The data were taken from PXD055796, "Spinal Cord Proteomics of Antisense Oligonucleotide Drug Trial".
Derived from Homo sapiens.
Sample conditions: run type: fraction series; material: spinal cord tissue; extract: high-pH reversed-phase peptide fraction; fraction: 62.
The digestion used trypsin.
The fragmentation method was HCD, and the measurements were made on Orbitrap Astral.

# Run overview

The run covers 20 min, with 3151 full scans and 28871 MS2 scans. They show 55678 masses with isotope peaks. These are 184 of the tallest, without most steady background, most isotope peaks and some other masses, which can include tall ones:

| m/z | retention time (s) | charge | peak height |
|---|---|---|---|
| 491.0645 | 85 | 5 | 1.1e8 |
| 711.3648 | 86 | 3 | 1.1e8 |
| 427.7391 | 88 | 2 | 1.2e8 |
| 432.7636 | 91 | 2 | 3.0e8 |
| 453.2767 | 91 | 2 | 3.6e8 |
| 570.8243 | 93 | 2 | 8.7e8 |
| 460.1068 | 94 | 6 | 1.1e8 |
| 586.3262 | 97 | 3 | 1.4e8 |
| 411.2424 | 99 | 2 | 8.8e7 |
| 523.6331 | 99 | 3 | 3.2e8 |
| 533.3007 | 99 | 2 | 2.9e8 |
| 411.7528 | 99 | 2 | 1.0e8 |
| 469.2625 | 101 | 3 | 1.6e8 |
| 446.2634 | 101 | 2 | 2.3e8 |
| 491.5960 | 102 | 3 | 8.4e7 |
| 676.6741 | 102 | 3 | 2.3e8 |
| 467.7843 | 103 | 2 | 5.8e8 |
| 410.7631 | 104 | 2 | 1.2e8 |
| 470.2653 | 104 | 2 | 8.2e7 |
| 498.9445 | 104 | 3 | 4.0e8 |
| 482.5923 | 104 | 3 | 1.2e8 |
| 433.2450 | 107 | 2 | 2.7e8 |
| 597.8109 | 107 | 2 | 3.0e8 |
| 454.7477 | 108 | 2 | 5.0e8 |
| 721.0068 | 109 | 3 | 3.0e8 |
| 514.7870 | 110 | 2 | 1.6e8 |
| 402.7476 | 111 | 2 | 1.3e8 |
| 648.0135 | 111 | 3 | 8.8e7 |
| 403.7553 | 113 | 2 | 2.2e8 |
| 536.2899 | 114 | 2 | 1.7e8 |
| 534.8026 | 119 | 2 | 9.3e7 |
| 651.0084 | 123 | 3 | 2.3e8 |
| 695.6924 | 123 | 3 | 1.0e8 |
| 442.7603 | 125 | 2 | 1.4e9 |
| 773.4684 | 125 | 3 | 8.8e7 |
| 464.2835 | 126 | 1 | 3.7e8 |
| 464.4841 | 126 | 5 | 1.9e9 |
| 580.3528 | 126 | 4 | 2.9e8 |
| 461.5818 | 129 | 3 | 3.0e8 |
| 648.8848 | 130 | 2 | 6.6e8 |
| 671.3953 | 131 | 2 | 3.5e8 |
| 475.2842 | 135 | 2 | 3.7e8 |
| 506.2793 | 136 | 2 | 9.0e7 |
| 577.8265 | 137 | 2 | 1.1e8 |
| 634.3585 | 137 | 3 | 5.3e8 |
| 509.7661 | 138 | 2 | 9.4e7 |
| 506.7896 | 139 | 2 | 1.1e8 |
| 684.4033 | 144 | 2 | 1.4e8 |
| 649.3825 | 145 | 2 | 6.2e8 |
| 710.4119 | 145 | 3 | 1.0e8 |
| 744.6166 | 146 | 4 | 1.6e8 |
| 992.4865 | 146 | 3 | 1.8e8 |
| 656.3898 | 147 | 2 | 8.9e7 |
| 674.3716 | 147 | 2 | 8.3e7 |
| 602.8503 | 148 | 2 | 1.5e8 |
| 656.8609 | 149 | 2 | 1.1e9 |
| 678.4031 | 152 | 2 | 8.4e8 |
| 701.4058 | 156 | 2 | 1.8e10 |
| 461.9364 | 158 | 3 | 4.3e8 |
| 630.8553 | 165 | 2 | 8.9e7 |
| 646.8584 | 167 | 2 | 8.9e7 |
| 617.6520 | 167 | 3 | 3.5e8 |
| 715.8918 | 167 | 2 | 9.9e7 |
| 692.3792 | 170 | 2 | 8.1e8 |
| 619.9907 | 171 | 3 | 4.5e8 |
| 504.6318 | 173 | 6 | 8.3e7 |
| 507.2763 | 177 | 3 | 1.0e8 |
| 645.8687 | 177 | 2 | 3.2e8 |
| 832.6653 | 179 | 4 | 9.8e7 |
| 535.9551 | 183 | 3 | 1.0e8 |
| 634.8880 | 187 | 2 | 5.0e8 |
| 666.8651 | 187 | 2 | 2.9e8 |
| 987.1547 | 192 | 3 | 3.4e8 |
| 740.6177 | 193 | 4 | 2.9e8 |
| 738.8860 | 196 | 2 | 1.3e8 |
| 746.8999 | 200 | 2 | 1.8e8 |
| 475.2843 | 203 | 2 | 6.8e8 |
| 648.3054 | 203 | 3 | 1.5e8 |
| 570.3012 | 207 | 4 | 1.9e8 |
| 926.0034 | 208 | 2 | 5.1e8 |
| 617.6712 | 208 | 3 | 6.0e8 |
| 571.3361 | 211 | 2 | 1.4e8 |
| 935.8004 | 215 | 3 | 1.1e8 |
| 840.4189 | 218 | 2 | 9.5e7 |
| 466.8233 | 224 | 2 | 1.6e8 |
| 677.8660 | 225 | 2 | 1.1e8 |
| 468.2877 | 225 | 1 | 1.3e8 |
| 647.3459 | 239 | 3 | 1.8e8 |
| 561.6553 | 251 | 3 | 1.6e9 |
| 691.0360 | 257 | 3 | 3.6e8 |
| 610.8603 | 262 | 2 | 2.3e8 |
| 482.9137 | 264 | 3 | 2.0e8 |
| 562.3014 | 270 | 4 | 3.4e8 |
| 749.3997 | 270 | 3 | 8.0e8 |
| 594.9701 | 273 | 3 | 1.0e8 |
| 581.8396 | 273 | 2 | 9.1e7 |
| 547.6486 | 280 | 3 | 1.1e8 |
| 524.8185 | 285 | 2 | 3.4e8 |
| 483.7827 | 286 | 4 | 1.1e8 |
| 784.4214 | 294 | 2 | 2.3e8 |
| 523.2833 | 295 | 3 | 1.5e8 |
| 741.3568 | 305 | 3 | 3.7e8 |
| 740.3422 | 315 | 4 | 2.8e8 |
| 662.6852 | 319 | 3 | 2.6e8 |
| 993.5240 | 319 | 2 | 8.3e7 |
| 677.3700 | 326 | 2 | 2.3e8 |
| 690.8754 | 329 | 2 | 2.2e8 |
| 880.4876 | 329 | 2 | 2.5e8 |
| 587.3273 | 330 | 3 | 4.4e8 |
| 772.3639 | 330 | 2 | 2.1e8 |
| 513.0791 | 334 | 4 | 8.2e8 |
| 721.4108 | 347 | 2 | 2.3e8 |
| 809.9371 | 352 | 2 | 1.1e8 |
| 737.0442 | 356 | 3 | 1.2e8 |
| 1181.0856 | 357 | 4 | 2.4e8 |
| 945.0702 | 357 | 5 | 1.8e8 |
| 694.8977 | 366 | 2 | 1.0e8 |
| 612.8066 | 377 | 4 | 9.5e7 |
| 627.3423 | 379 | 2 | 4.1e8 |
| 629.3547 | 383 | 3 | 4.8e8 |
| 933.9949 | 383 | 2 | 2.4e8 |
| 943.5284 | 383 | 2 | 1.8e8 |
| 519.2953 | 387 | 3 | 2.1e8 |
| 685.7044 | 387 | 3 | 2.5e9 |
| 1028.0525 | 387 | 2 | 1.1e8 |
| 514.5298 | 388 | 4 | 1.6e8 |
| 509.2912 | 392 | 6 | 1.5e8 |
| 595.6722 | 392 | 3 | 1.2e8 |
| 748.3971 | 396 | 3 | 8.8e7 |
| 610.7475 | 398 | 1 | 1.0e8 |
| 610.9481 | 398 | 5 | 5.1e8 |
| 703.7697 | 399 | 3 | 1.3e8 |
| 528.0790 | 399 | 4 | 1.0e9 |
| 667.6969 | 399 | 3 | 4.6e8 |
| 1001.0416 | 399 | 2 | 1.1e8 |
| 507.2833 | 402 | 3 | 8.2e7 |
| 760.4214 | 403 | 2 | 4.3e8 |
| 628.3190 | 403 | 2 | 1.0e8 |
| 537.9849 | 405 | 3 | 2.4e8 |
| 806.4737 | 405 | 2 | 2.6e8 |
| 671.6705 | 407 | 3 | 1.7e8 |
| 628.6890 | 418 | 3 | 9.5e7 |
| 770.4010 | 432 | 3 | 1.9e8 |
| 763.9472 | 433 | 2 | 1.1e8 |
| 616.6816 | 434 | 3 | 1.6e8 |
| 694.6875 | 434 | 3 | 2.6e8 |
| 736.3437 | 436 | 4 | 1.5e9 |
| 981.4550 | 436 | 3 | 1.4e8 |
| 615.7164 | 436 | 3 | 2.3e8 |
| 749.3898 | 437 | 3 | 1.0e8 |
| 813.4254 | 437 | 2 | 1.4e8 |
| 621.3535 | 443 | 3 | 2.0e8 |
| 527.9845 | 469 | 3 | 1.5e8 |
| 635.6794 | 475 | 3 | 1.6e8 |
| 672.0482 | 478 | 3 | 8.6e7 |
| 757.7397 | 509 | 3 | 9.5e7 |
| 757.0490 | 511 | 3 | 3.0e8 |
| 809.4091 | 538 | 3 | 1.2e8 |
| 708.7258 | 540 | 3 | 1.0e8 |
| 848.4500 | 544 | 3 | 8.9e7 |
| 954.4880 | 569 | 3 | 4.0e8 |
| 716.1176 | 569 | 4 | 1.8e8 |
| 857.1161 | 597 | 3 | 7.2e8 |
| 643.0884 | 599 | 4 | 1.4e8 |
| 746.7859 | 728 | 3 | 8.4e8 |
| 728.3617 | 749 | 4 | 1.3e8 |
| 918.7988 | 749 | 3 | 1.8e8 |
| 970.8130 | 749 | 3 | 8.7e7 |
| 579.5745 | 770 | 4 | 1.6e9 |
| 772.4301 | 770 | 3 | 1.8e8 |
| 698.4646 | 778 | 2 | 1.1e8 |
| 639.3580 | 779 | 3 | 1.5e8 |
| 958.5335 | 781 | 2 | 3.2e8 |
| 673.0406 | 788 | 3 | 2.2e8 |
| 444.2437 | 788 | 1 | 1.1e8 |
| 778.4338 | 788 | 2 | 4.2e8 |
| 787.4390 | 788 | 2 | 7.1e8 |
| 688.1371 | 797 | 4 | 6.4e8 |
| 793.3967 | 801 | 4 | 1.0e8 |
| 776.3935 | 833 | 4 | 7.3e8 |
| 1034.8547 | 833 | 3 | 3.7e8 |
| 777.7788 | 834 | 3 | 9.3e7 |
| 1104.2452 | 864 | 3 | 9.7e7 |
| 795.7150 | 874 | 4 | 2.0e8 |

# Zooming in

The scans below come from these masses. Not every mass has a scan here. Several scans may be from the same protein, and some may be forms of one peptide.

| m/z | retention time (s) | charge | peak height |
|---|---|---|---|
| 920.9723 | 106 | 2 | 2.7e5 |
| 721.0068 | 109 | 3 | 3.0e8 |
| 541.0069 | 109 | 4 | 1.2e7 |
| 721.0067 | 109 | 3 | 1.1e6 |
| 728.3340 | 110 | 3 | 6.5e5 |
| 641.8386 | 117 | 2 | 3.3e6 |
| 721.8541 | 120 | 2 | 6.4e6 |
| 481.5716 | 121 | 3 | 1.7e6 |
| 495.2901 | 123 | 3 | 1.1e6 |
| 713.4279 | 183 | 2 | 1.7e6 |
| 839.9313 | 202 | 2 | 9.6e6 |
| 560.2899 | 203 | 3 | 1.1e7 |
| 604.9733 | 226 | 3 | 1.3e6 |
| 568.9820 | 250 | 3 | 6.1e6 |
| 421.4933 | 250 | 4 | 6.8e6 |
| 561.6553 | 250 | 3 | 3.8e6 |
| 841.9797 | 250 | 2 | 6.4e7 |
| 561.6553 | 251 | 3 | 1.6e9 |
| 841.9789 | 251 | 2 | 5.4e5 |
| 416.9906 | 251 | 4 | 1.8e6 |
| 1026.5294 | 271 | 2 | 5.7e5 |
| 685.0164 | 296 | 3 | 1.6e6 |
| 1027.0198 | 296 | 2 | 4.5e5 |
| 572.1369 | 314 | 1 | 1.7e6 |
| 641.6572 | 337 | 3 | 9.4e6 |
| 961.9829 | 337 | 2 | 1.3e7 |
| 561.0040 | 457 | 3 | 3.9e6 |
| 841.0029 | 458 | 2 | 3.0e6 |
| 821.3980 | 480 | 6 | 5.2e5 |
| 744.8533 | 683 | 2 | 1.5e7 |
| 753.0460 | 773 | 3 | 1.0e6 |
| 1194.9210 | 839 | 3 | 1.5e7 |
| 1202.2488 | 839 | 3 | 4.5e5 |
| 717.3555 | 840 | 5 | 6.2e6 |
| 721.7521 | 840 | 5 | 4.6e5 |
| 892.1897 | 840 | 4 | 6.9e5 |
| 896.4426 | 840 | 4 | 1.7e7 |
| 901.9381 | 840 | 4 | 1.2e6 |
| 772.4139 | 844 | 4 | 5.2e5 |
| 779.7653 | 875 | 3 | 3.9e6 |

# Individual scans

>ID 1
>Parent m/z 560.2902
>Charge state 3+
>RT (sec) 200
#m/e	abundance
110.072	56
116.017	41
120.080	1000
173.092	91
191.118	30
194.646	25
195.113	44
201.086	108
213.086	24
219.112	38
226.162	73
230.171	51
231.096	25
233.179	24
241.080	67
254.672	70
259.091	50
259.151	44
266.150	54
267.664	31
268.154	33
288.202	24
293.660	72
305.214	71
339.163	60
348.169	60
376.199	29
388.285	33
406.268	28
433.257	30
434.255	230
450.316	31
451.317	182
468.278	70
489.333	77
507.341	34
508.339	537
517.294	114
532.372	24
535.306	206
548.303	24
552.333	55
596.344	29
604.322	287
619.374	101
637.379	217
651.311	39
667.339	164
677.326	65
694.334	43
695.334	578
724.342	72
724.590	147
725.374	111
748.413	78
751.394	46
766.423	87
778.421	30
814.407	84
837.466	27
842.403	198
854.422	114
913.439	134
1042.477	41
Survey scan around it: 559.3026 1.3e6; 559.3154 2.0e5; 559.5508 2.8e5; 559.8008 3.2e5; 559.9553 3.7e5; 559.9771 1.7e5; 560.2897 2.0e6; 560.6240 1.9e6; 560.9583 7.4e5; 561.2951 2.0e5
Candidates, best first:
1. [+304.2071]-ETC[+57.0215]FAEEGK[+304.2071] 0.99
Assigned peaks: 451.317 is y1 | 226.162 is y1 2+ | 508.339 is y2 | 254.672 is y2 2+ | 637.379 is y3 | 766.423 is y4 | 837.466 is y5 | 434.255 is b1 | 535.306 is b2 | 695.334 is b3 | 842.403 is b4 | 913.439 is b5 | 1042.477 is b6 | 619.374 is y3-H2O | 748.413 is y4-H2O | 517.294 is b2-H2O | 677.326 is b3-H2O | 406.268 is a1 | 667.339 is a3 | 814.407 is a4 | 173.092 is AE-CO internal | 191.118 is FA-CO internal | 201.086 is AE internal | 219.112 is FA internal | 231.096 is EE-CO internal | 241.080 is EE-H2O internal | 259.091 is EE internal | 120.080 is imm. F | 305.214 is tag ion

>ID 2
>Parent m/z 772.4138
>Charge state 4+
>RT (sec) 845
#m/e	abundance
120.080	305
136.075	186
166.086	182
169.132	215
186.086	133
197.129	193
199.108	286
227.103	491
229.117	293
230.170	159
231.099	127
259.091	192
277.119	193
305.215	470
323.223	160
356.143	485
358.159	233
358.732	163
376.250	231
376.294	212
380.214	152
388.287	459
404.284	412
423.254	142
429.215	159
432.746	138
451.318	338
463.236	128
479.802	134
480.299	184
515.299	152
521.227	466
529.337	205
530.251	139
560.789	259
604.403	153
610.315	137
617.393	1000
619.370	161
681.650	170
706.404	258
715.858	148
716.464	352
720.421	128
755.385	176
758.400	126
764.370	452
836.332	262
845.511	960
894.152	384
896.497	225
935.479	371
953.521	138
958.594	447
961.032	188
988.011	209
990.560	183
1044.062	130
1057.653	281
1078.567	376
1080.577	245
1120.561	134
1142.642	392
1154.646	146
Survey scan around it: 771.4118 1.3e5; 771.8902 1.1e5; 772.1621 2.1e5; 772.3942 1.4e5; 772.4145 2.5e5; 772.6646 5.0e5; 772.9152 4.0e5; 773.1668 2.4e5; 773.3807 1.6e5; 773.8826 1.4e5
Candidates, best first: no confident match

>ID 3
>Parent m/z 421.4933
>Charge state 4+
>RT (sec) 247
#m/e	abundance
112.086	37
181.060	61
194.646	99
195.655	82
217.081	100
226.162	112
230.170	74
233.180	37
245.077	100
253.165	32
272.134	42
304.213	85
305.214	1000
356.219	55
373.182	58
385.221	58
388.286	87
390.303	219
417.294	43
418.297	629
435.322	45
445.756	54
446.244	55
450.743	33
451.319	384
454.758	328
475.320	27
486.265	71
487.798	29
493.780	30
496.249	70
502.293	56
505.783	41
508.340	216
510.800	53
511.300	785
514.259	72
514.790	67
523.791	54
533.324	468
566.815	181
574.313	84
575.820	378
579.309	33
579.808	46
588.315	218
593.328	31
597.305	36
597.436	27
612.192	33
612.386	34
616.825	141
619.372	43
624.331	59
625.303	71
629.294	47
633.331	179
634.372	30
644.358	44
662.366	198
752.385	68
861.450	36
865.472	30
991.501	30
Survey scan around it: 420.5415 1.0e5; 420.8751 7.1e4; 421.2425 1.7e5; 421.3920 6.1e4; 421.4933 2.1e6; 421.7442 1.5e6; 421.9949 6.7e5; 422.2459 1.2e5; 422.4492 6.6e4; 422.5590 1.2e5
Candidates, best first:
1. [+304.2071]-LDELRDEGK[+304.2071] 0.99
Assigned peaks: 451.319 is y1 | 226.162 is y1 2+ | 508.340 is y2 | 454.758 is y5 2+ | 511.300 is y6 2+ | 575.820 is y7 2+ | 633.331 is y8 2+ | 418.297 is b1 | 533.324 is b2 | 662.366 is b3 | 523.791 is b6 2+ | 588.315 is b7 2+ | 616.825 is b8 2+ | 619.372 is y3-H2O | 445.756 is y5-H2O 2+ | 446.244 is y5-NH3 2+ | 502.293 is y6-H2O 2+ | 566.815 is y7-H2O 2+ | 624.331 is y8-H2O 2+ | 644.358 is b3-H2O | 514.790 is b6-H2O 2+ | 579.309 is b7-H2O 2+ | 390.303 is a1 | 634.372 is a3 | 217.081 is DE-CO internal | 245.077 is DE internal | 272.134 is RD internal | 385.221 is LRD internal | 514.259 is DELR internal | 112.086 is imm. R-NH3 | 305.214 is tag ion | 579.808 is b7-H2O 2+ 13C

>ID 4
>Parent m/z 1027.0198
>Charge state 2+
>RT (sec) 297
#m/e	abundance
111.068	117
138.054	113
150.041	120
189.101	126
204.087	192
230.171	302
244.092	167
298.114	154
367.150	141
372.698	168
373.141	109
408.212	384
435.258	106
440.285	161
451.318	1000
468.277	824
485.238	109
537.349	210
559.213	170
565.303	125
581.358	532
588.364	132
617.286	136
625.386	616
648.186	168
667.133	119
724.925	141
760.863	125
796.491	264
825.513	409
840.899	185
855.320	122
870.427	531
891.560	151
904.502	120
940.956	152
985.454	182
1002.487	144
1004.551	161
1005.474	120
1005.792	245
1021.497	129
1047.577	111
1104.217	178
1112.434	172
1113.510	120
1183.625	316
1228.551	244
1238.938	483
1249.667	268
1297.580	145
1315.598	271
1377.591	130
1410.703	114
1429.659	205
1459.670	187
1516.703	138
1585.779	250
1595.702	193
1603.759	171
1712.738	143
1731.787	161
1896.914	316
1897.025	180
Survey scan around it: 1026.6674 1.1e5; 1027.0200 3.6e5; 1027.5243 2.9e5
Candidates, best first:
1. [+304.2071]-YIC[+57.0215]EN[+0.9840]QDSISSK[+304.2071] 0.95
Assigned peaks: 451.318 is y1 | 625.386 is y3 | 825.513 is y5 | 1183.625 is y8 | 1585.779 is y11 | 468.277 is b1 | 581.358 is b2 | 870.427 is b4 | 985.454 is b5 | 1113.510 is b6 | 1228.551 is b7 | 1315.598 is b8 | 1297.580 is b8-H2O | 440.285 is a1

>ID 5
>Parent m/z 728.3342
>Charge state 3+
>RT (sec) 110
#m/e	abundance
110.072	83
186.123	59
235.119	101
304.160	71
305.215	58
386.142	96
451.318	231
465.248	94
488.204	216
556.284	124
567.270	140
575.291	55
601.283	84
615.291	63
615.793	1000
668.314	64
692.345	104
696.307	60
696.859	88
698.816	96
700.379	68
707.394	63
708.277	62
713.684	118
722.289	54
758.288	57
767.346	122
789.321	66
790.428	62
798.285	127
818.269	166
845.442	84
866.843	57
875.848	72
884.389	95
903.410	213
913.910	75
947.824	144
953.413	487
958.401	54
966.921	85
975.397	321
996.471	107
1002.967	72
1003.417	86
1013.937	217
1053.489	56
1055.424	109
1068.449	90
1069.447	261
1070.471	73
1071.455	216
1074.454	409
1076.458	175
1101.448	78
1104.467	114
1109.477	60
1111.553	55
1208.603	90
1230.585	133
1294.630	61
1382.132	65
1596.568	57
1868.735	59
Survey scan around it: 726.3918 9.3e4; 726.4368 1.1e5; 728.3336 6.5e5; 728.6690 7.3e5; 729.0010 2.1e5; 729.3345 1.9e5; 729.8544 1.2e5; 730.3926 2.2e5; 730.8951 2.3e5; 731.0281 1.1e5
Candidates, best first:
1. [+304.2071]-C[+57.0215]C[+57.0215]AAADPHEC[+57.0215]YAK[+304.2071] with a sodium ion in place of a proton (+21.982 Da); the site is not settled 0.90
Assigned peaks: 451.318 is y1 | 845.442 is y4 | 1111.553 is y6 | 556.284 is y6 2+ | 1208.603 is y7 | 465.248 is b1 | 696.307 is b3 | 767.346 is b4 | 975.397 is b6 | 866.843 is b12 2+ | 668.314 is a3 | 110.072 is imm. H | 305.215 is tag ion

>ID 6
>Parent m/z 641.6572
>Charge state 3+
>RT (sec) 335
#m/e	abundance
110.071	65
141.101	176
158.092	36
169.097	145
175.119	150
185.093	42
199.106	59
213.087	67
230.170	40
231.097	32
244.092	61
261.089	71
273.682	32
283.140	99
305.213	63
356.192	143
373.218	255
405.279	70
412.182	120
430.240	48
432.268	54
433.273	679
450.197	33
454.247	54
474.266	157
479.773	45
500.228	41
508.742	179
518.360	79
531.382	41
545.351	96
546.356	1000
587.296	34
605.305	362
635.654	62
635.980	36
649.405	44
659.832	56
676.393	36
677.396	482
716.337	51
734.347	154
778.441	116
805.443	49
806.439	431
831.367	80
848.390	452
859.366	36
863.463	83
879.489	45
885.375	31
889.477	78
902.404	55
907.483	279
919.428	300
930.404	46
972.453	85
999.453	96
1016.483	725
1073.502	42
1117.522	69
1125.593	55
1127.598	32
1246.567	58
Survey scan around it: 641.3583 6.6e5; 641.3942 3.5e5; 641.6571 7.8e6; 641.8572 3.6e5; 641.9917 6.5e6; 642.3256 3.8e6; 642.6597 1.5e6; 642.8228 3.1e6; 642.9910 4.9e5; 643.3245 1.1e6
Candidates, best first:
1. [+304.2071]-QLMETPANEMTPTR 0.99
Assigned peaks: 175.119 is y1 | 373.218 is y3 | 474.266 is y4 | 605.305 is y5 | 734.347 is y6 | 848.390 is y7 | 919.428 is y8 | 1016.483 is y9 | 508.742 is y9 2+ | 1117.522 is y10 | 1246.567 is y11 | 433.273 is b1 | 546.356 is b2 | 677.396 is b3 | 806.439 is b4 | 907.483 is b5 | 158.092 is y1-NH3 | 356.192 is y3-NH3 | 587.296 is y5-H2O | 716.337 is y6-H2O | 831.367 is y7-NH3 | 902.404 is y8-NH3 | 999.453 is y9-NH3 | 500.228 is y9-NH3 2+ | 889.477 is b5-H2O | 405.279 is a1 | 518.360 is a2 | 649.405 is a3 | 778.441 is a4 | 879.489 is a5 | 635.654 is prec-H2O 3+ | 635.980 is prec-NH3 3+ | 141.101 is PA-CO internal | 169.097 is PA internal | 199.106 is TP internal | 213.087 is ET-H2O internal | 231.097 is ET internal | 244.092 is NE internal | 261.089 is ME internal | 283.140 is PAN internal | 412.182 is PANE internal | 305.213 is tag ion

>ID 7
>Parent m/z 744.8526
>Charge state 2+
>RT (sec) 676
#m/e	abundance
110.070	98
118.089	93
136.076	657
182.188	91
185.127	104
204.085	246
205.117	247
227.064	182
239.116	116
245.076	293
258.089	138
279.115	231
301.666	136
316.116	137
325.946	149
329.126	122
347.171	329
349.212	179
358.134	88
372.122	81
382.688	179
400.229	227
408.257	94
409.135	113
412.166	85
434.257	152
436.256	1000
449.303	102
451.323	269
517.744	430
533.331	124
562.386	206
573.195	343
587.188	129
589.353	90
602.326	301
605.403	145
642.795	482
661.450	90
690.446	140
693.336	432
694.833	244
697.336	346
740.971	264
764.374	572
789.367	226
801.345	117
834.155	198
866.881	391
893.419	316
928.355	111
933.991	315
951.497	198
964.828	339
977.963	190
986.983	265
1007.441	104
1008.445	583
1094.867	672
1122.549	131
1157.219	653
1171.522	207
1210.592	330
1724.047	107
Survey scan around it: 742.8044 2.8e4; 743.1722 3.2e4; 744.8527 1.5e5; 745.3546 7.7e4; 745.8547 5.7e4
Candidates, best first:
1. [+304.2071]-MPC[+57.0215]AEDYLSV 0.99
Assigned peaks: 205.117 is y2 | 436.256 is b1 | 693.336 is b3 | 764.374 is b4 | 893.419 is b5 | 1008.445 is b6 | 1171.522 is b7 | 408.257 is a1 | 316.116 is AED internal | 329.126 is PC[+57.0215]A internal | 573.195 is PC[+57.0215]AED internal | 136.076 is imm. Y

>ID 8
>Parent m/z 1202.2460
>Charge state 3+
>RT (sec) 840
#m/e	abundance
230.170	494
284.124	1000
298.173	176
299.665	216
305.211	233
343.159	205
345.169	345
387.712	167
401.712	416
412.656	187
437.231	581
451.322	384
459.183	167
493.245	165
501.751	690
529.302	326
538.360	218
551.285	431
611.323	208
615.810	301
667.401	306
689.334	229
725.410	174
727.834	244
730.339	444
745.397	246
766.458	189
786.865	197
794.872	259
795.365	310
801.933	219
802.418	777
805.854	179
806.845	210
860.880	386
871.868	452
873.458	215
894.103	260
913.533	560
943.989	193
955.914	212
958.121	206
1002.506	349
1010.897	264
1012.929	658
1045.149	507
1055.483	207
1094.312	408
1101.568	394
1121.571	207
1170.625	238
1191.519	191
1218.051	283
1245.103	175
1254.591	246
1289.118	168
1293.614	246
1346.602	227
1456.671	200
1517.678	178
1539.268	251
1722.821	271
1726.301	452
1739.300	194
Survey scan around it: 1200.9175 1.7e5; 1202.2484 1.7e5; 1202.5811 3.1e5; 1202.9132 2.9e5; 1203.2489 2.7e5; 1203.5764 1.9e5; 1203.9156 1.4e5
Candidates, best first:
1. [+304.2071]-SHC[+57.0215]IAEVENDEMPADLPSLAADFVESK[+304.2071] plus a sodium ion in place of a proton (+21.982 Da), site not determined 0.90
Assigned peaks: 451.322 is y1 | 538.360 is y2 | 667.401 is y3 | 766.458 is y4 | 913.533 is y5 | 1170.625 is y8 | 529.302 is b2 | 689.334 is b3 | 345.169 is b3 2+ | 802.418 is b4 | 401.712 is b4 2+ | 873.458 is b5 | 437.231 is b5 2+ | 1002.506 is b6 | 501.751 is b6 2+ | 1101.568 is b7 | 551.285 is b7 2+ | 615.810 is b8 2+ | 730.339 is b10 2+ | 794.872 is b11 2+ | 1012.929 is b15 2+ | 1218.051 is b19 2+ | 1289.118 is b21 2+ | 1346.602 is b22 2+ | 725.410 is y11-H2O 2+ | 1293.614 is y21-NH3 2+ | 298.173 is LPS internal | 343.159 is VEN internal | 305.211 is tag ion

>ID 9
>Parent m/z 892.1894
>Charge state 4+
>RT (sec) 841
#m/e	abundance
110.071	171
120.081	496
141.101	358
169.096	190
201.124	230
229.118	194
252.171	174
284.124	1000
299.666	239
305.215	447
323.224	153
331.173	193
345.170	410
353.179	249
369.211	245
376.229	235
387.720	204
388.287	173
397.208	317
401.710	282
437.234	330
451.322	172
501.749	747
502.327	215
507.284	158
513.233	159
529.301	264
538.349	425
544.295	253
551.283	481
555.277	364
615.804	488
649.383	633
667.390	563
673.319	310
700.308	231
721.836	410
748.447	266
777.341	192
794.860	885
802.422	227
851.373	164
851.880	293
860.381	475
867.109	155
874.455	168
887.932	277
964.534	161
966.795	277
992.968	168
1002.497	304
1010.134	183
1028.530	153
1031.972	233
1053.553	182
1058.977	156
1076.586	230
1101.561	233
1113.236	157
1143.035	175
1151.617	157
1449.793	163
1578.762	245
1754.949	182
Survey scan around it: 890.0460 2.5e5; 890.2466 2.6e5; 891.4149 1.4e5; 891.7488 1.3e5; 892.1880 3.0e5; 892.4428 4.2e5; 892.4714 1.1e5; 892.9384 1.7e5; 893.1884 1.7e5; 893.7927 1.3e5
Candidates, best first: no reliable match

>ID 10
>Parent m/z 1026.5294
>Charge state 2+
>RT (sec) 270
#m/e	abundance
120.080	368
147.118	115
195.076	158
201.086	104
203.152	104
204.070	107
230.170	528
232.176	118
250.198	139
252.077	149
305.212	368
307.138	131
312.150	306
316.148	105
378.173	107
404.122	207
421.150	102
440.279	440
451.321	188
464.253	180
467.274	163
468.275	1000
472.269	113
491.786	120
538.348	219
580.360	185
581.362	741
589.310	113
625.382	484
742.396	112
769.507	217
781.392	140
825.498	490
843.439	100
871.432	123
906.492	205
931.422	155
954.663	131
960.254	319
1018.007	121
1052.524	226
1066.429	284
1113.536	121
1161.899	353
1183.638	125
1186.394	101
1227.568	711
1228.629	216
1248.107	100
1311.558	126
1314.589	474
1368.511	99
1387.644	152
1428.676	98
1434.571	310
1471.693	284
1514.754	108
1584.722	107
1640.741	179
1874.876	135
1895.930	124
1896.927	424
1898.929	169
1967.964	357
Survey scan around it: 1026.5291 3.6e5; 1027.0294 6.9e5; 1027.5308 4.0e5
Relative to scan 4, this peptide measures about 0.98 Da lighter. Recurring here: that scan's b1, b2, y1, y3 and y5. Shifted by that mass: that scan's b7 to 1227.568, b8 to 1314.589.
Candidates, best first:
1. [+304.2071]-YIC[+57.0215]ENQDSISSK[+304.2071] 0.99
Assigned peaks: 451.321 is y1 | 538.348 is y2 | 625.382 is y3 | 825.498 is y5 | 1471.693 is y10 | 468.275 is b1 | 581.362 is b2 | 1227.568 is b7 | 1314.589 is b8 | 1584.722 is b11-NH3 | 440.279 is a1 | 1018.007 is prec-NH3 2+ | 316.148 is DSI internal | 404.122 is C[+57.0215]EN internal | 305.212 is tag ion

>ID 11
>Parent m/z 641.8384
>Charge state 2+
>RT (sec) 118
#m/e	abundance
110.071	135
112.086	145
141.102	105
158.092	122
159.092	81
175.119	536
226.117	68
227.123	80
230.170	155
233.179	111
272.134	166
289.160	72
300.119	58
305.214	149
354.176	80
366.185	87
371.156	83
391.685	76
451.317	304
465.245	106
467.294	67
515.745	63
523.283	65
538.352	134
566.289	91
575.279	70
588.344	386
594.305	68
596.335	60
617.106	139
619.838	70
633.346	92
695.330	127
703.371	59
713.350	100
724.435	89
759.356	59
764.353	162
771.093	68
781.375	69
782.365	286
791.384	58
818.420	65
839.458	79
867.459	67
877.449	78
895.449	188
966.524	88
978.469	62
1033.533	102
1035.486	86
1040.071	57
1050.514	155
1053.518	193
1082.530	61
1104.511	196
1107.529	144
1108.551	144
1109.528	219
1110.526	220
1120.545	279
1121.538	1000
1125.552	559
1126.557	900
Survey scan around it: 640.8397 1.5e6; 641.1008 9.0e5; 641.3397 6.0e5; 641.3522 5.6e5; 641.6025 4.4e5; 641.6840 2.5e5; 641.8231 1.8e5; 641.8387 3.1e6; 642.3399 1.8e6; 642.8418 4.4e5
Candidates, best first:
1. [+304.2071]-C[+57.0215]TESLVNR 0.99
Assigned peaks: 175.119 is y1 | 289.160 is y2 | 588.344 is y5 | 465.245 is b1 | 566.289 is b2 | 695.330 is b3 | 782.365 is b4 | 895.449 is b5 | 1108.551 is b7 | 158.092 is y1-NH3 | 272.134 is y2-NH3 | 764.353 is b4-H2O | 867.459 is a5 | 112.086 is imm. R-NH3 | 305.214 is tag ion

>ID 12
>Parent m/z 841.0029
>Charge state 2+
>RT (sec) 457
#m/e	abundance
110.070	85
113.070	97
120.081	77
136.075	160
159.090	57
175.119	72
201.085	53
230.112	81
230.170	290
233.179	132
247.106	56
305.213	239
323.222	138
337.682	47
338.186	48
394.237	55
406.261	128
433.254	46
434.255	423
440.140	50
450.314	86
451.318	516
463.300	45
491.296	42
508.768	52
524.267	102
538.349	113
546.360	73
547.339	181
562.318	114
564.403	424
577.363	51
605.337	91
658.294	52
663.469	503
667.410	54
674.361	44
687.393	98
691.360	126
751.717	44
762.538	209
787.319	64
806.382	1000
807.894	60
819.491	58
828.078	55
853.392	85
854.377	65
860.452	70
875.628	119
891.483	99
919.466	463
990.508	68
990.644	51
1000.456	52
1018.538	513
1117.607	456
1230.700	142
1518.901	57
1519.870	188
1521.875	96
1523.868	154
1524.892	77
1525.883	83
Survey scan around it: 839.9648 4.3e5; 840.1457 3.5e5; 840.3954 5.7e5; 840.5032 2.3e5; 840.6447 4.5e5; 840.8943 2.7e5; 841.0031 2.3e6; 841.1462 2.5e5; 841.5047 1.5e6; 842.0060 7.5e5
Candidates, best first:
1. [+304.2071]-EQEDIVVLK[+304.2071] 0.99
Assigned peaks: 451.318 is y1 | 564.403 is y2 | 663.469 is y3 | 762.538 is y4 | 875.628 is y5 | 990.644 is y6 | 434.255 is b1 | 562.318 is b2 | 691.360 is b3 | 806.382 is b4 | 919.466 is b5 | 1018.538 is b6 | 1117.607 is b7 | 1230.700 is b8 | 406.261 is a1 | 305.213 is tag ion

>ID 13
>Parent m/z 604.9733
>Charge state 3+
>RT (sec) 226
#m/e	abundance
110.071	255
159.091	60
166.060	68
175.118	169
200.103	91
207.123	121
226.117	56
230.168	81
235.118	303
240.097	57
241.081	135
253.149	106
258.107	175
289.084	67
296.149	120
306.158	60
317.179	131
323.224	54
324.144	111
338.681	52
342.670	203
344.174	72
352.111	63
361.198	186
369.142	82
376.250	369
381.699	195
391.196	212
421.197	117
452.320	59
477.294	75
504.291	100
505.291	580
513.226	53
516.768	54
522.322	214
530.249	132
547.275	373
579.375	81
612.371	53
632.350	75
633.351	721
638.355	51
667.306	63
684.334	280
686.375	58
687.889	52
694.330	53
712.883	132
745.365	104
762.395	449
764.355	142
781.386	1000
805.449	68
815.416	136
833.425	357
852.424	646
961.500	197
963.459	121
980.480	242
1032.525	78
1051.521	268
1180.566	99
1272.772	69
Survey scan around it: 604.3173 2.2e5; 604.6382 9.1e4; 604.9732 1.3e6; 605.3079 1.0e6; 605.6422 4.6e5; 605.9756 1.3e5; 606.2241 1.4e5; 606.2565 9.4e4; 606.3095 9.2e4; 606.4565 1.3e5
Candidates, best first:
1. [+304.2071]-AEQEAQAPHWWR 0.99
Assigned peaks: 175.118 is y1 | 361.198 is y2 | 547.275 is y3 | 684.334 is y4 | 342.670 is y4 2+ | 781.386 is y5 | 391.196 is y5 2+ | 852.424 is y6 | 980.480 is y7 | 1051.521 is y8 | 1180.566 is y9 | 376.250 is b1 | 505.291 is b2 | 633.351 is b3 | 762.395 is b4 | 833.425 is b5 | 961.500 is b6 | 1032.525 is b7 | 344.174 is y2-NH3 | 530.249 is y3-NH3 | 667.306 is y4-NH3 | 764.355 is y5-NH3 | 963.459 is y7-NH3 | 745.365 is b4-NH3 | 815.416 is b5-H2O | 477.294 is a2 | 200.103 is AQ internal | 207.123 is PH-CO internal | 235.118 is PH internal | 240.097 is EQ-H2O internal | 258.107 is EQ internal | 296.149 is HW-CO internal | 324.144 is HW internal | 421.197 is PHW internal | 110.071 is imm. H | 159.091 is imm. W

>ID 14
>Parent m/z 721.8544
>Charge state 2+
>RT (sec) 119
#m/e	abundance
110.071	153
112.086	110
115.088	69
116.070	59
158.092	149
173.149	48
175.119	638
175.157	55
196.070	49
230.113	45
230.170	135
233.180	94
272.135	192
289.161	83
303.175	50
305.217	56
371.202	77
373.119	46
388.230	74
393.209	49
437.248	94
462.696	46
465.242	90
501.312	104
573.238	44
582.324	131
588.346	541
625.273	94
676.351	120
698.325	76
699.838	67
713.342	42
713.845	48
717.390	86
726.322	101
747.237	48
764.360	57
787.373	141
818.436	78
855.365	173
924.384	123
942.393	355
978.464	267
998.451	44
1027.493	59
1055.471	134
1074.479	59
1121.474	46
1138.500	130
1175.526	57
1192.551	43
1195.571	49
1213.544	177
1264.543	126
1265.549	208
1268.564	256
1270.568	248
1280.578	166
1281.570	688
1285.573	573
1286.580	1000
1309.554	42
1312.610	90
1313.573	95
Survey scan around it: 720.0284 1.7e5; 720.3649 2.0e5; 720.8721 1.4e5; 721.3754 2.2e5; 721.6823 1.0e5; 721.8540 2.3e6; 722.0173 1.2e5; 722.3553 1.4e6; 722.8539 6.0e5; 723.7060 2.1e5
Relative to scan 11, this peptide measures about 160.03 Da heavier. Recurring here: scan 11's b1, y1, y2 and y5. Shifted by that mass: scan 11's b2 to 726.322 (b3 here), b3 to 855.365 (b4 here), b4 to 942.393 (b5 here), b5 to 1055.471 (b6 here).
Candidates, best first:
1. [+304.2071]-C[+57.0215]C[+57.0215]TESLVNR 0.99
Assigned peaks: 175.119 is y1 | 289.161 is y2 | 388.230 is y3 | 501.312 is y4 | 588.346 is y5 | 717.390 is y6 | 818.436 is y7 | 978.464 is y8 | 465.242 is b1 | 625.273 is b2 | 726.322 is b3 | 855.365 is b4 | 942.393 is b5 | 1055.471 is b6 | 158.092 is y1-NH3 | 272.135 is y2-NH3 | 371.202 is y3-NH3 | 924.384 is b5-H2O | 437.248 is a1 | 698.325 is a3 | 713.342 is prec-NH3 2+ | 112.086 is imm. R-NH3 | 713.845 is prec-NH3 2+ 13C

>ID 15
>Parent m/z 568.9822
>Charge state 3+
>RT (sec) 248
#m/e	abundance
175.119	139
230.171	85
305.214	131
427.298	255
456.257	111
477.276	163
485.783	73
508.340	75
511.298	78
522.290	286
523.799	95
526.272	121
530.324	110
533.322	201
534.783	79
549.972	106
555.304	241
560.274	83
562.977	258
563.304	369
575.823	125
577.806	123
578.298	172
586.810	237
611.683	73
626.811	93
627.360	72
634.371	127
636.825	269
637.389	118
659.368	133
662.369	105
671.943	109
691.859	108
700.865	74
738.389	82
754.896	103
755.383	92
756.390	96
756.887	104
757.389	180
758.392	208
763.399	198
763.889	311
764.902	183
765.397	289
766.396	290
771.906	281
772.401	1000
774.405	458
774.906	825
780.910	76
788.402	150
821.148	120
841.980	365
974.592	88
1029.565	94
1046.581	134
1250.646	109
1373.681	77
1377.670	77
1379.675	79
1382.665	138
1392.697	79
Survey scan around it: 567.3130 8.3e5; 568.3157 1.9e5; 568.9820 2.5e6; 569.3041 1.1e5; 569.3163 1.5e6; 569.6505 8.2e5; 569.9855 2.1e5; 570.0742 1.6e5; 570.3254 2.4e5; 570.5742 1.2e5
Candidates, best first: unassigned

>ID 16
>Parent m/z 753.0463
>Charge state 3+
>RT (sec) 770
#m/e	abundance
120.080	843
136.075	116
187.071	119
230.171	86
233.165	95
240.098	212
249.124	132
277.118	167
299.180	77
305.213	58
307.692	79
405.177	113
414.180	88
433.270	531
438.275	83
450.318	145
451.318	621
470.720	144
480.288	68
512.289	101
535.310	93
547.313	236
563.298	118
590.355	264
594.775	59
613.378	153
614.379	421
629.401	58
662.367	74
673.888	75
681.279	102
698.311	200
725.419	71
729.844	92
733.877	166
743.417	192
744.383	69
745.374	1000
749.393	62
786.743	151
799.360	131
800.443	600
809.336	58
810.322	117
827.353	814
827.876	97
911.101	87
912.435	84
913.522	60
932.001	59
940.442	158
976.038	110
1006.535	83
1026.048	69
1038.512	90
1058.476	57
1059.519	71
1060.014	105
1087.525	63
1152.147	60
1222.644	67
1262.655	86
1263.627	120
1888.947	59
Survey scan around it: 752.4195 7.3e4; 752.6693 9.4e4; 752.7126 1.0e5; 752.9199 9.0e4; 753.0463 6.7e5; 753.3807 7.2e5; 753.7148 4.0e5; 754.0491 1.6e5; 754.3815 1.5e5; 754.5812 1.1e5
Candidates, best first:
1. [+304.2071]-QNC[+47.9847]ELFEQLGEYK[+304.2071] 0.90
Assigned peaks: 451.318 is y1 | 614.379 is y2 | 307.692 is y2 2+ | 743.417 is y3 | 800.443 is y4 | 913.522 is y5 | 433.270 is b1 | 547.313 is b2 | 698.311 is b3 | 827.353 is b4 | 940.442 is b5 | 1087.525 is b6 | 299.180 is y2-NH3 2+ | 725.419 is y3-H2O | 512.289 is y6-H2O 2+ | 681.279 is b3-NH3 | 809.336 is b4-H2O | 810.322 is b4-NH3 | 912.435 is a5 | 187.071 is GE internal | 249.124 is FE-CO internal | 277.118 is FE internal | 405.177 is FEQ internal | 120.080 is imm. F | 136.075 is imm. Y | 305.213 is tag ion

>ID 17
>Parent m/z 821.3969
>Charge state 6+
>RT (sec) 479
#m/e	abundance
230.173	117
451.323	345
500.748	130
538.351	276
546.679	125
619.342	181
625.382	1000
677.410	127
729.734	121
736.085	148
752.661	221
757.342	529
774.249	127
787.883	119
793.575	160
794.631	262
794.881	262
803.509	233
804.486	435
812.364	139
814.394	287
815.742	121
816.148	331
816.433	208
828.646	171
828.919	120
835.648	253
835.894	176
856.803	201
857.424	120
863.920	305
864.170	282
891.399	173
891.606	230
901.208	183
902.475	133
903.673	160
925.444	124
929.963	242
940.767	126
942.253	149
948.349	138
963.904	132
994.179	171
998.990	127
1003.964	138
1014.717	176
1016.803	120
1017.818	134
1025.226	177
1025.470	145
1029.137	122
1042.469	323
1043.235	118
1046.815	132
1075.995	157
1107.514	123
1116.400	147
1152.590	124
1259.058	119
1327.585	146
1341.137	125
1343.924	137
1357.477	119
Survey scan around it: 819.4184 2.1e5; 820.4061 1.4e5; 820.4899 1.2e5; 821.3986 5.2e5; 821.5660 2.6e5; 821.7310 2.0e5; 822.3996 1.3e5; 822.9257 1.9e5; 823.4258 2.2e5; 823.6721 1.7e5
Candidates, best first:
1. [+304.2071]-VHTEC[+57.0215]C[+57.0215]HGDLLEC[+57.0215]ADDRADLAK[+304.2071]YIC[+57.0215]ENQDSISSK[+304.2071] selected as M+1 0.50
2. [+304.2071]-VHTEC[+57.0215]C[+57.0215]HGDLLEC[+57.0215]ADDRADLAK[+304.2071]YIC[+57.0215]EN[+0.9840]QDSISSK[+304.2071] 0.05
Either deamidation, or the instrument picked a heavier isotope.
Assigned peaks, assuming the first: 451.323 is y1 | 538.351 is y2 | 625.382 is y3 | 757.342 is b10 2+ | 891.399 is b20 3+ | 1327.585 is b20-H2O 2+

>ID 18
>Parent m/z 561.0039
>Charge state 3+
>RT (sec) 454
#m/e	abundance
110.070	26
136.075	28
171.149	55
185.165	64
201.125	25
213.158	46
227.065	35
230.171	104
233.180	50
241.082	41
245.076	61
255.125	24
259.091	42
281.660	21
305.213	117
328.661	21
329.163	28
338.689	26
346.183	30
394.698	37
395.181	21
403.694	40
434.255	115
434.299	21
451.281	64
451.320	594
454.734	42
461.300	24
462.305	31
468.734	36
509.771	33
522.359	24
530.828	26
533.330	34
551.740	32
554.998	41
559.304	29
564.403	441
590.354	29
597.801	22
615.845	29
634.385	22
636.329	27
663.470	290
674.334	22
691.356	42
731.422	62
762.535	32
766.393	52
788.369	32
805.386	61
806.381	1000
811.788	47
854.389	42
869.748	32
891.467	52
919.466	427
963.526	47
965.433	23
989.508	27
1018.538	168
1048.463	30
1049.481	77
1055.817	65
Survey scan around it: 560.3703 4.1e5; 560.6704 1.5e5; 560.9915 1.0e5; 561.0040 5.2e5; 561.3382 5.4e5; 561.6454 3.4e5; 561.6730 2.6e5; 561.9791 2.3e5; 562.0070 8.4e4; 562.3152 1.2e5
Same neutral mass as scan 12, at another charge and at about the same time. Recurring here: that scan's b3, b4, b5, b6, y1, y2, y3 and y4.
Candidates, best first:
1. [+304.2071]-EQEDIVVLK[+304.2071] 0.99
Assigned peaks: 451.320 is y1 | 564.403 is y2 | 663.470 is y3 | 762.535 is y4 | 434.255 is b1 | 691.356 is b3 | 806.381 is b4 | 919.466 is b5 | 1018.538 is b6 | 674.334 is b3-NH3 | 788.369 is b4-H2O | 891.467 is a5 | 554.998 is prec-H2O 3+ | 185.165 is IV-CO internal | 213.158 is IV internal | 227.065 is ED-H2O internal | 245.076 is ED internal | 305.213 is tag ion

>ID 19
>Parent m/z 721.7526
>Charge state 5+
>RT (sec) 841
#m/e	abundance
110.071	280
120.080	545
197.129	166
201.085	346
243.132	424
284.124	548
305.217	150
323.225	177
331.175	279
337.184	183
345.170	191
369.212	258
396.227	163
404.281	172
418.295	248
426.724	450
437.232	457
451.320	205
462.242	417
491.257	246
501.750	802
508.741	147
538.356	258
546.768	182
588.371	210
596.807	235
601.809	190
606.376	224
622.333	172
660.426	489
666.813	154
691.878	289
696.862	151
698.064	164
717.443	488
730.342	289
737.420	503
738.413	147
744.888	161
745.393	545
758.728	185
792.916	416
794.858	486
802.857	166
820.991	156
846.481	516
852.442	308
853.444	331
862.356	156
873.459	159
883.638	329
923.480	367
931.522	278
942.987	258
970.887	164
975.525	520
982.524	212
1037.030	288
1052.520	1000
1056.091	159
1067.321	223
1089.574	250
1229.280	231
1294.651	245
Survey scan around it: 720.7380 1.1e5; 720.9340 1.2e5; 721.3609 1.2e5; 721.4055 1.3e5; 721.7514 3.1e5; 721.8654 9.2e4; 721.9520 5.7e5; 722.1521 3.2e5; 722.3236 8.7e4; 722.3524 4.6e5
Candidates, best first:
1. [+304.2071]-SHC[+57.0215]IAEVENDEMPADLPSLAADFVESK[+304.2071] with a sodium ion in place of a proton (+21.982 Da) (unlocalised) 0.40
Assigned peaks: 451.320 is y1 | 538.356 is y2 | 596.807 is y8 2+ | 696.862 is y10 2+ | 745.393 is y11 2+ | 345.170 is b3 2+ | 873.459 is b5 | 437.232 is b5 2+ | 501.750 is b6 2+ | 730.342 is b10 2+ | 794.858 is b11 2+ | 284.124 is PAD internal | 369.212 is PSLA internal | 110.071 is imm. H | 120.080 is imm. F

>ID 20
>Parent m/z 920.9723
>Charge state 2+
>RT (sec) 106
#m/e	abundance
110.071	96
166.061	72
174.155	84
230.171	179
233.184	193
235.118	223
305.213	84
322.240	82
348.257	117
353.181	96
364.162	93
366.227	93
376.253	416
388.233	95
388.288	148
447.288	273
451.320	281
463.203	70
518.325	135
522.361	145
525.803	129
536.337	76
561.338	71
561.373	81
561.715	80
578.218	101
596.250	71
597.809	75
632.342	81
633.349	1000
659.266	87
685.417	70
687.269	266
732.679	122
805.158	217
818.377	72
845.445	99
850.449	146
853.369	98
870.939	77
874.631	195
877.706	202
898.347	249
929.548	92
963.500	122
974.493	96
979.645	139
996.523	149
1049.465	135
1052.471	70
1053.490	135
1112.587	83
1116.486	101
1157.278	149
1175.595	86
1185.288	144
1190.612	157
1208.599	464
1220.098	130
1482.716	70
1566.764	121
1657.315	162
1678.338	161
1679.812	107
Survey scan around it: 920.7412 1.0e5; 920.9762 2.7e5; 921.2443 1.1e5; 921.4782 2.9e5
Against scan 5, the neutral mass is about 342.05 Da lighter. Shared peaks include that scan's y1, y4 and y7. Shifted by that mass: that scan's b6 to 633.349 (b4 here).
Candidates, best first:
1. [+304.2071]-AAADPHEC[+57.0215]YAK[+304.2071] 0.99
Assigned peaks: 451.320 is y1 | 522.361 is y2 | 685.417 is y3 | 845.445 is y4 | 974.493 is y5 | 1208.599 is y7 | 376.253 is b1 | 447.288 is b2 | 518.325 is b3 | 633.349 is b4 | 996.523 is b7 | 1190.612 is y7-H2O | 348.257 is a1 | 364.162 is PHE internal | 110.071 is imm. H | 305.213 is tag ion

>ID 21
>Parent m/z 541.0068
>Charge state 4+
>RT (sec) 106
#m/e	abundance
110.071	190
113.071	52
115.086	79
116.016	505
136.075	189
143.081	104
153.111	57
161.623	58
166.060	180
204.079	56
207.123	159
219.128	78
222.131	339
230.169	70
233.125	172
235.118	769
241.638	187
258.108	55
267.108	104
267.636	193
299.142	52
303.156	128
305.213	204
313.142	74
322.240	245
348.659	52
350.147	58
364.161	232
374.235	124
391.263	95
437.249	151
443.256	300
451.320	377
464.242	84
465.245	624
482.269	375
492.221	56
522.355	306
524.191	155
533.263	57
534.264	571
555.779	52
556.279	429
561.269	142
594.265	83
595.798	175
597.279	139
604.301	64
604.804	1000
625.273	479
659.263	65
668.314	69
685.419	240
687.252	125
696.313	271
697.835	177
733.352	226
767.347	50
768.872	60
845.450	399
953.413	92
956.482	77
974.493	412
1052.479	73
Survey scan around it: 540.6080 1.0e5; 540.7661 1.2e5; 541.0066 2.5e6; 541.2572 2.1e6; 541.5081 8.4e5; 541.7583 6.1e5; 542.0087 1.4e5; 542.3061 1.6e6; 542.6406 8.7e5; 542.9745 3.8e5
Relative to scan 5, this peptide measures about 21.98 Da lighter. The peaks in common include that scan's b1, b3, b4, y1, y4 and y6 2+. Moved by the same mass: scan 5's b6 to 953.413.
Candidates, best first:
1. [+304.2071]-C[+57.0215]C[+57.0215]AAADPHEC[+57.0215]YAK[+304.2071] 0.99
Assigned peaks: 451.320 is y1 | 522.355 is y2 | 685.419 is y3 | 845.450 is y4 | 974.493 is y5 | 556.279 is y6 2+ | 604.804 is y7 2+ | 697.835 is y9 2+ | 733.352 is y10 2+ | 768.872 is y11 2+ | 465.245 is b1 | 625.273 is b2 | 696.313 is b3 | 767.347 is b4 | 953.413 is b6 | 594.265 is b8 2+ | 956.482 is y5-H2O | 595.798 is y7-H2O 2+ | 437.249 is a1 | 597.279 is a2 | 668.314 is a3 | 115.086 is AA-CO internal | 143.081 is AA internal | 207.123 is PH-CO internal | 235.118 is PH internal | 258.108 is AAD internal | 267.108 is HE internal | 350.147 is DPH internal | 364.161 is PHE internal | 524.191 is PHEC[+57.0215] internal | 687.252 is PHEC[+57.0215]Y internal | 110.071 is imm. H | 136.075 is imm. Y | 305.213 is tag ion

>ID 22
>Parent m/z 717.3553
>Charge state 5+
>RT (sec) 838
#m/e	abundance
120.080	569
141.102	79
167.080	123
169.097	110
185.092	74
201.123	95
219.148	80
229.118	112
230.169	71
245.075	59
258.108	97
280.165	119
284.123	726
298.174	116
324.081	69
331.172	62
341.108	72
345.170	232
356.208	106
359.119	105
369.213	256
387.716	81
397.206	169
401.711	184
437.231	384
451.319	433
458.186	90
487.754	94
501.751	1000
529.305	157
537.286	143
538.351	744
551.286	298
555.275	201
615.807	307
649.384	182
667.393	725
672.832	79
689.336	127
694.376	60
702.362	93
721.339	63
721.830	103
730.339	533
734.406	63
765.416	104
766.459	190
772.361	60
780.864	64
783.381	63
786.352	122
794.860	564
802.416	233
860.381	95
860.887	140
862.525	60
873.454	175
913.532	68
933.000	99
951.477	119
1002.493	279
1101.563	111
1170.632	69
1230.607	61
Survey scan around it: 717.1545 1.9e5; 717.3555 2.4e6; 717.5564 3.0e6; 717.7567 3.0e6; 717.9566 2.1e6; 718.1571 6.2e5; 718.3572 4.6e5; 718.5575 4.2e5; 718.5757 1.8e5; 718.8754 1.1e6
Relative to scan 8, this peptide measures about 21.98 Da lighter. Recurring here: scan 8's b10 2+, b11 2+, y1, y2, y3, y4, y5 and y8.
Candidates, best first:
1. [+304.2071]-SHC[+57.0215]IAEVENDEMPADLPSLAADFVESK[+304.2071] 0.99
Assigned peaks: 451.319 is y1 | 538.351 is y2 | 667.393 is y3 | 766.459 is y4 | 913.532 is y5 | 1170.632 is y8 | 734.406 is y11 2+ | 529.305 is b2 | 689.336 is b3 | 345.170 is b3 2+ | 802.416 is b4 | 401.711 is b4 2+ | 873.454 is b5 | 437.231 is b5 2+ | 1002.493 is b6 | 501.751 is b6 2+ | 1101.563 is b7 | 551.286 is b7 2+ | 1230.607 is b8 | 615.807 is b8 2+ | 672.832 is b9 2+ | 730.339 is b10 2+ | 794.860 is b11 2+ | 860.381 is b12 2+ | 649.384 is y3-H2O | 721.339 is b10-H2O 2+ | 721.830 is b10-NH3 2+ | 786.352 is b11-NH3 2+ | 141.102 is PA-CO internal | 167.080 is PS-H2O internal | 169.097 is PA internal | 185.092 is PS internal | 201.123 is SL internal | 229.118 is EV internal | 245.075 is DE internal | 258.108 is AAD internal | 280.165 is LPS-H2O internal | 284.123 is PAD internal | 298.174 is LPS internal | 341.108 is END-H2O internal | 359.119 is END internal | 369.213 is PSLA internal | 397.206 is PADL internal | 458.186 is VEND internal | 555.275 is PSLAAD internal | 120.080 is imm. F | 860.887 is b12 2+ 13C

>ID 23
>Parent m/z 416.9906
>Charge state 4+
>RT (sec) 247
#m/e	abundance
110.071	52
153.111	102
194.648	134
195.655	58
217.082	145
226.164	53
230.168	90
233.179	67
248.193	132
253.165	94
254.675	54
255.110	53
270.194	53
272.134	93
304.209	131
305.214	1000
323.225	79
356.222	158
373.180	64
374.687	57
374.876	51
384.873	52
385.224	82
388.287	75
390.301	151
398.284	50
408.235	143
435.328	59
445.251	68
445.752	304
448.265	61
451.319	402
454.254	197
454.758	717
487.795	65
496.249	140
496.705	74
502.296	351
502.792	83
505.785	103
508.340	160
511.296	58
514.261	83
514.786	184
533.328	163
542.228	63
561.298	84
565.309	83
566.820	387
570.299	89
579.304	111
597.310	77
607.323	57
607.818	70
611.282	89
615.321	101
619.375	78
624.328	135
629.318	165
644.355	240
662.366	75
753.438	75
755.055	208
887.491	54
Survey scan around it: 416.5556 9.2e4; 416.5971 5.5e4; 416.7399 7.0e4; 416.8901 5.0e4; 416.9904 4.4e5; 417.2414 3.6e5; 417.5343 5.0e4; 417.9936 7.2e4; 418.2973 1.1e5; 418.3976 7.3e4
Candidates, best first:
1. [+304.2071]-LDELRD[-18.0106]EGK[+304.2071] 0.45
2. [+304.2071]-LDE[-18.0106]LRDEGK[+304.2071] 0.40
The fragments leave the site open.
Assigned peaks, assuming the first: 451.319 is y1 | 226.164 is y1 2+ | 508.340 is y2 | 254.675 is y2 2+ | 445.752 is y5 2+ | 502.296 is y6 2+ | 566.820 is y7 2+ | 624.328 is y8 2+ | 533.328 is b2 | 662.366 is b3 | 514.786 is b6 2+ | 579.304 is b7 2+ | 607.818 is b8 2+ | 619.375 is y3-H2O | 615.321 is y8-H2O 2+ | 644.355 is b3-H2O | 505.785 is b6-H2O 2+ | 570.299 is b7-H2O 2+ | 390.301 is a1 | 496.249 is ELRD[-18.0106] internal | 514.261 is DELR internal | 305.214 is tag ion

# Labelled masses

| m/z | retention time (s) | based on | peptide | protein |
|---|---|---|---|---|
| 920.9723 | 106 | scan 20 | [+304.2071]-AAADPHEC[+57.0215]YAK[+304.2071] | ALB |
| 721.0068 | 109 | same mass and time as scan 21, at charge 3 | [+304.2071]-C[+57.0215]C[+57.0215]AAADPHEC[+57.0215]YAK[+304.2071] | ALB |
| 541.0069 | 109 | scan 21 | [+304.2071]-C[+57.0215]C[+57.0215]AAADPHEC[+57.0215]YAK[+304.2071] | ALB |
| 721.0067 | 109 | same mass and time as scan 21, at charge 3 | [+304.2071]-C[+57.0215]C[+57.0215]AAADPHEC[+57.0215]YAK[+304.2071] | ALB |
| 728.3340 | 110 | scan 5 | [+304.2071]-C[+57.0215]C[+57.0215]AAADPHEC[+57.0215]YAK[+304.2071] with a sodium ion in place of a proton (+21.982 Da); the site is not settled | ALB |
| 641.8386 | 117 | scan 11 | [+304.2071]-C[+57.0215]TESLVNR | ALB |
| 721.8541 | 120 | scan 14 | [+304.2071]-C[+57.0215]C[+57.0215]TESLVNR | ALB |
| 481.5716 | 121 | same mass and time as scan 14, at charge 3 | [+304.2071]-C[+57.0215]C[+57.0215]TESLVNR | ALB |
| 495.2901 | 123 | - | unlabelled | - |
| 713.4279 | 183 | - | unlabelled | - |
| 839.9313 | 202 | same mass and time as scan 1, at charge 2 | [+304.2071]-ETC[+57.0215]FAEEGK[+304.2071] | ALB |
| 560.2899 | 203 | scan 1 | [+304.2071]-ETC[+57.0215]FAEEGK[+304.2071] | ALB |
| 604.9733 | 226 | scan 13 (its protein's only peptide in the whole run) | [+304.2071]-AEQEAQAPHWWR | MRPL38 (rests on one peptide) |
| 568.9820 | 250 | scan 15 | unlabelled | - |
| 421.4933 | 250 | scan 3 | [+304.2071]-LDELRDEGK[+304.2071] | ALB |
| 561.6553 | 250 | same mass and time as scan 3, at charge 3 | [+304.2071]-LDELRDEGK[+304.2071] | ALB |
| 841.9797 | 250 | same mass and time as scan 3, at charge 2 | [+304.2071]-LDELRDEGK[+304.2071] | ALB |
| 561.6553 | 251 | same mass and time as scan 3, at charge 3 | [+304.2071]-LDELRDEGK[+304.2071] | ALB |
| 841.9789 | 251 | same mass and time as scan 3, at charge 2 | [+304.2071]-LDELRDEGK[+304.2071] | ALB |
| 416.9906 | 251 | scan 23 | [+304.2071]-LDELRD[-18.0106]EGK[+304.2071] (site uncertain) | ALB |
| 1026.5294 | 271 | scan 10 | [+304.2071]-YIC[+57.0215]ENQDSISSK[+304.2071] | ALB |
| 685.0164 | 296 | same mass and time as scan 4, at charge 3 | [+304.2071]-YIC[+57.0215]EN[+0.9840]QDSISSK[+304.2071] | ALB |
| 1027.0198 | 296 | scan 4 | [+304.2071]-YIC[+57.0215]EN[+0.9840]QDSISSK[+304.2071] | ALB |
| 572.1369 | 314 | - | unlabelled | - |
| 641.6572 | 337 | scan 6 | [+304.2071]-QLMETPANEMTPTR | LAP3 |
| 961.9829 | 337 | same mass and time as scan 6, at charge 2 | [+304.2071]-QLMETPANEMTPTR | LAP3 |
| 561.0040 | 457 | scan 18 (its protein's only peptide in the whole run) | [+304.2071]-EQEDIVVLK[+304.2071] | ITSN1 (rests on one peptide) |
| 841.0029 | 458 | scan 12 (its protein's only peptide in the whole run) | [+304.2071]-EQEDIVVLK[+304.2071] | ITSN1 (rests on one peptide) |
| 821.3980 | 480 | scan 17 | [+304.2071]-VHTEC[+57.0215]C[+57.0215]HGDLLEC[+57.0215]ADDRADLAK[+304.2071]YIC[+57.0215]ENQDSISSK[+304.2071] selected as M+1 (uncertain) | ALB, if the peptide is right |
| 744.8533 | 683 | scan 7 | [+304.2071]-MPC[+57.0215]AEDYLSV | ALB |
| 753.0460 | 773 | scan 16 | [+304.2071]-QNC[+47.9847]ELFEQLGEYK[+304.2071] | ALB |
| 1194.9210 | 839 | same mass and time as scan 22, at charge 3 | [+304.2071]-SHC[+57.0215]IAEVENDEMPADLPSLAADFVESK[+304.2071] | ALB |
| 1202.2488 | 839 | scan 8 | [+304.2071]-SHC[+57.0215]IAEVENDEMPADLPSLAADFVESK[+304.2071] plus a sodium ion in place of a proton (+21.982 Da), site not determined | ALB |
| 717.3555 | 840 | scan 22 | [+304.2071]-SHC[+57.0215]IAEVENDEMPADLPSLAADFVESK[+304.2071] | ALB |
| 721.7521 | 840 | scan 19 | [+304.2071]-SHC[+57.0215]IAEVENDEMPADLPSLAADFVESK[+304.2071] plus a sodium ion in place of a proton (+21.982 Da), site not determined (only a guess) | ALB, if the peptide is right |
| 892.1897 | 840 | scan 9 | unlabelled | - |
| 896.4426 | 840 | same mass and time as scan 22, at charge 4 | [+304.2071]-SHC[+57.0215]IAEVENDEMPADLPSLAADFVESK[+304.2071] | ALB |
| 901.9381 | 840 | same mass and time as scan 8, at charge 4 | [+304.2071]-SHC[+57.0215]IAEVENDEMPADLPSLAADFVESK[+304.2071] and a sodium ion in place of a proton (+21.982 Da), position not fixed by the fragments | ALB |
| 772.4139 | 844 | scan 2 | unlabelled | - |
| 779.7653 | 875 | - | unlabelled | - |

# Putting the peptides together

- Scans 1, 3, 4, 5, 7, 8, 10, 11, 14, 16, 20, 21, 22 and 23: 10 peptides of Albumin (ALB, P02768). These scans cover residues 206-214, 287-298, 311-337, 384-396, 414-426, 470-479, 500-508 and 589-597 of its 609 residues. Scans 17 and 19 may belong here too.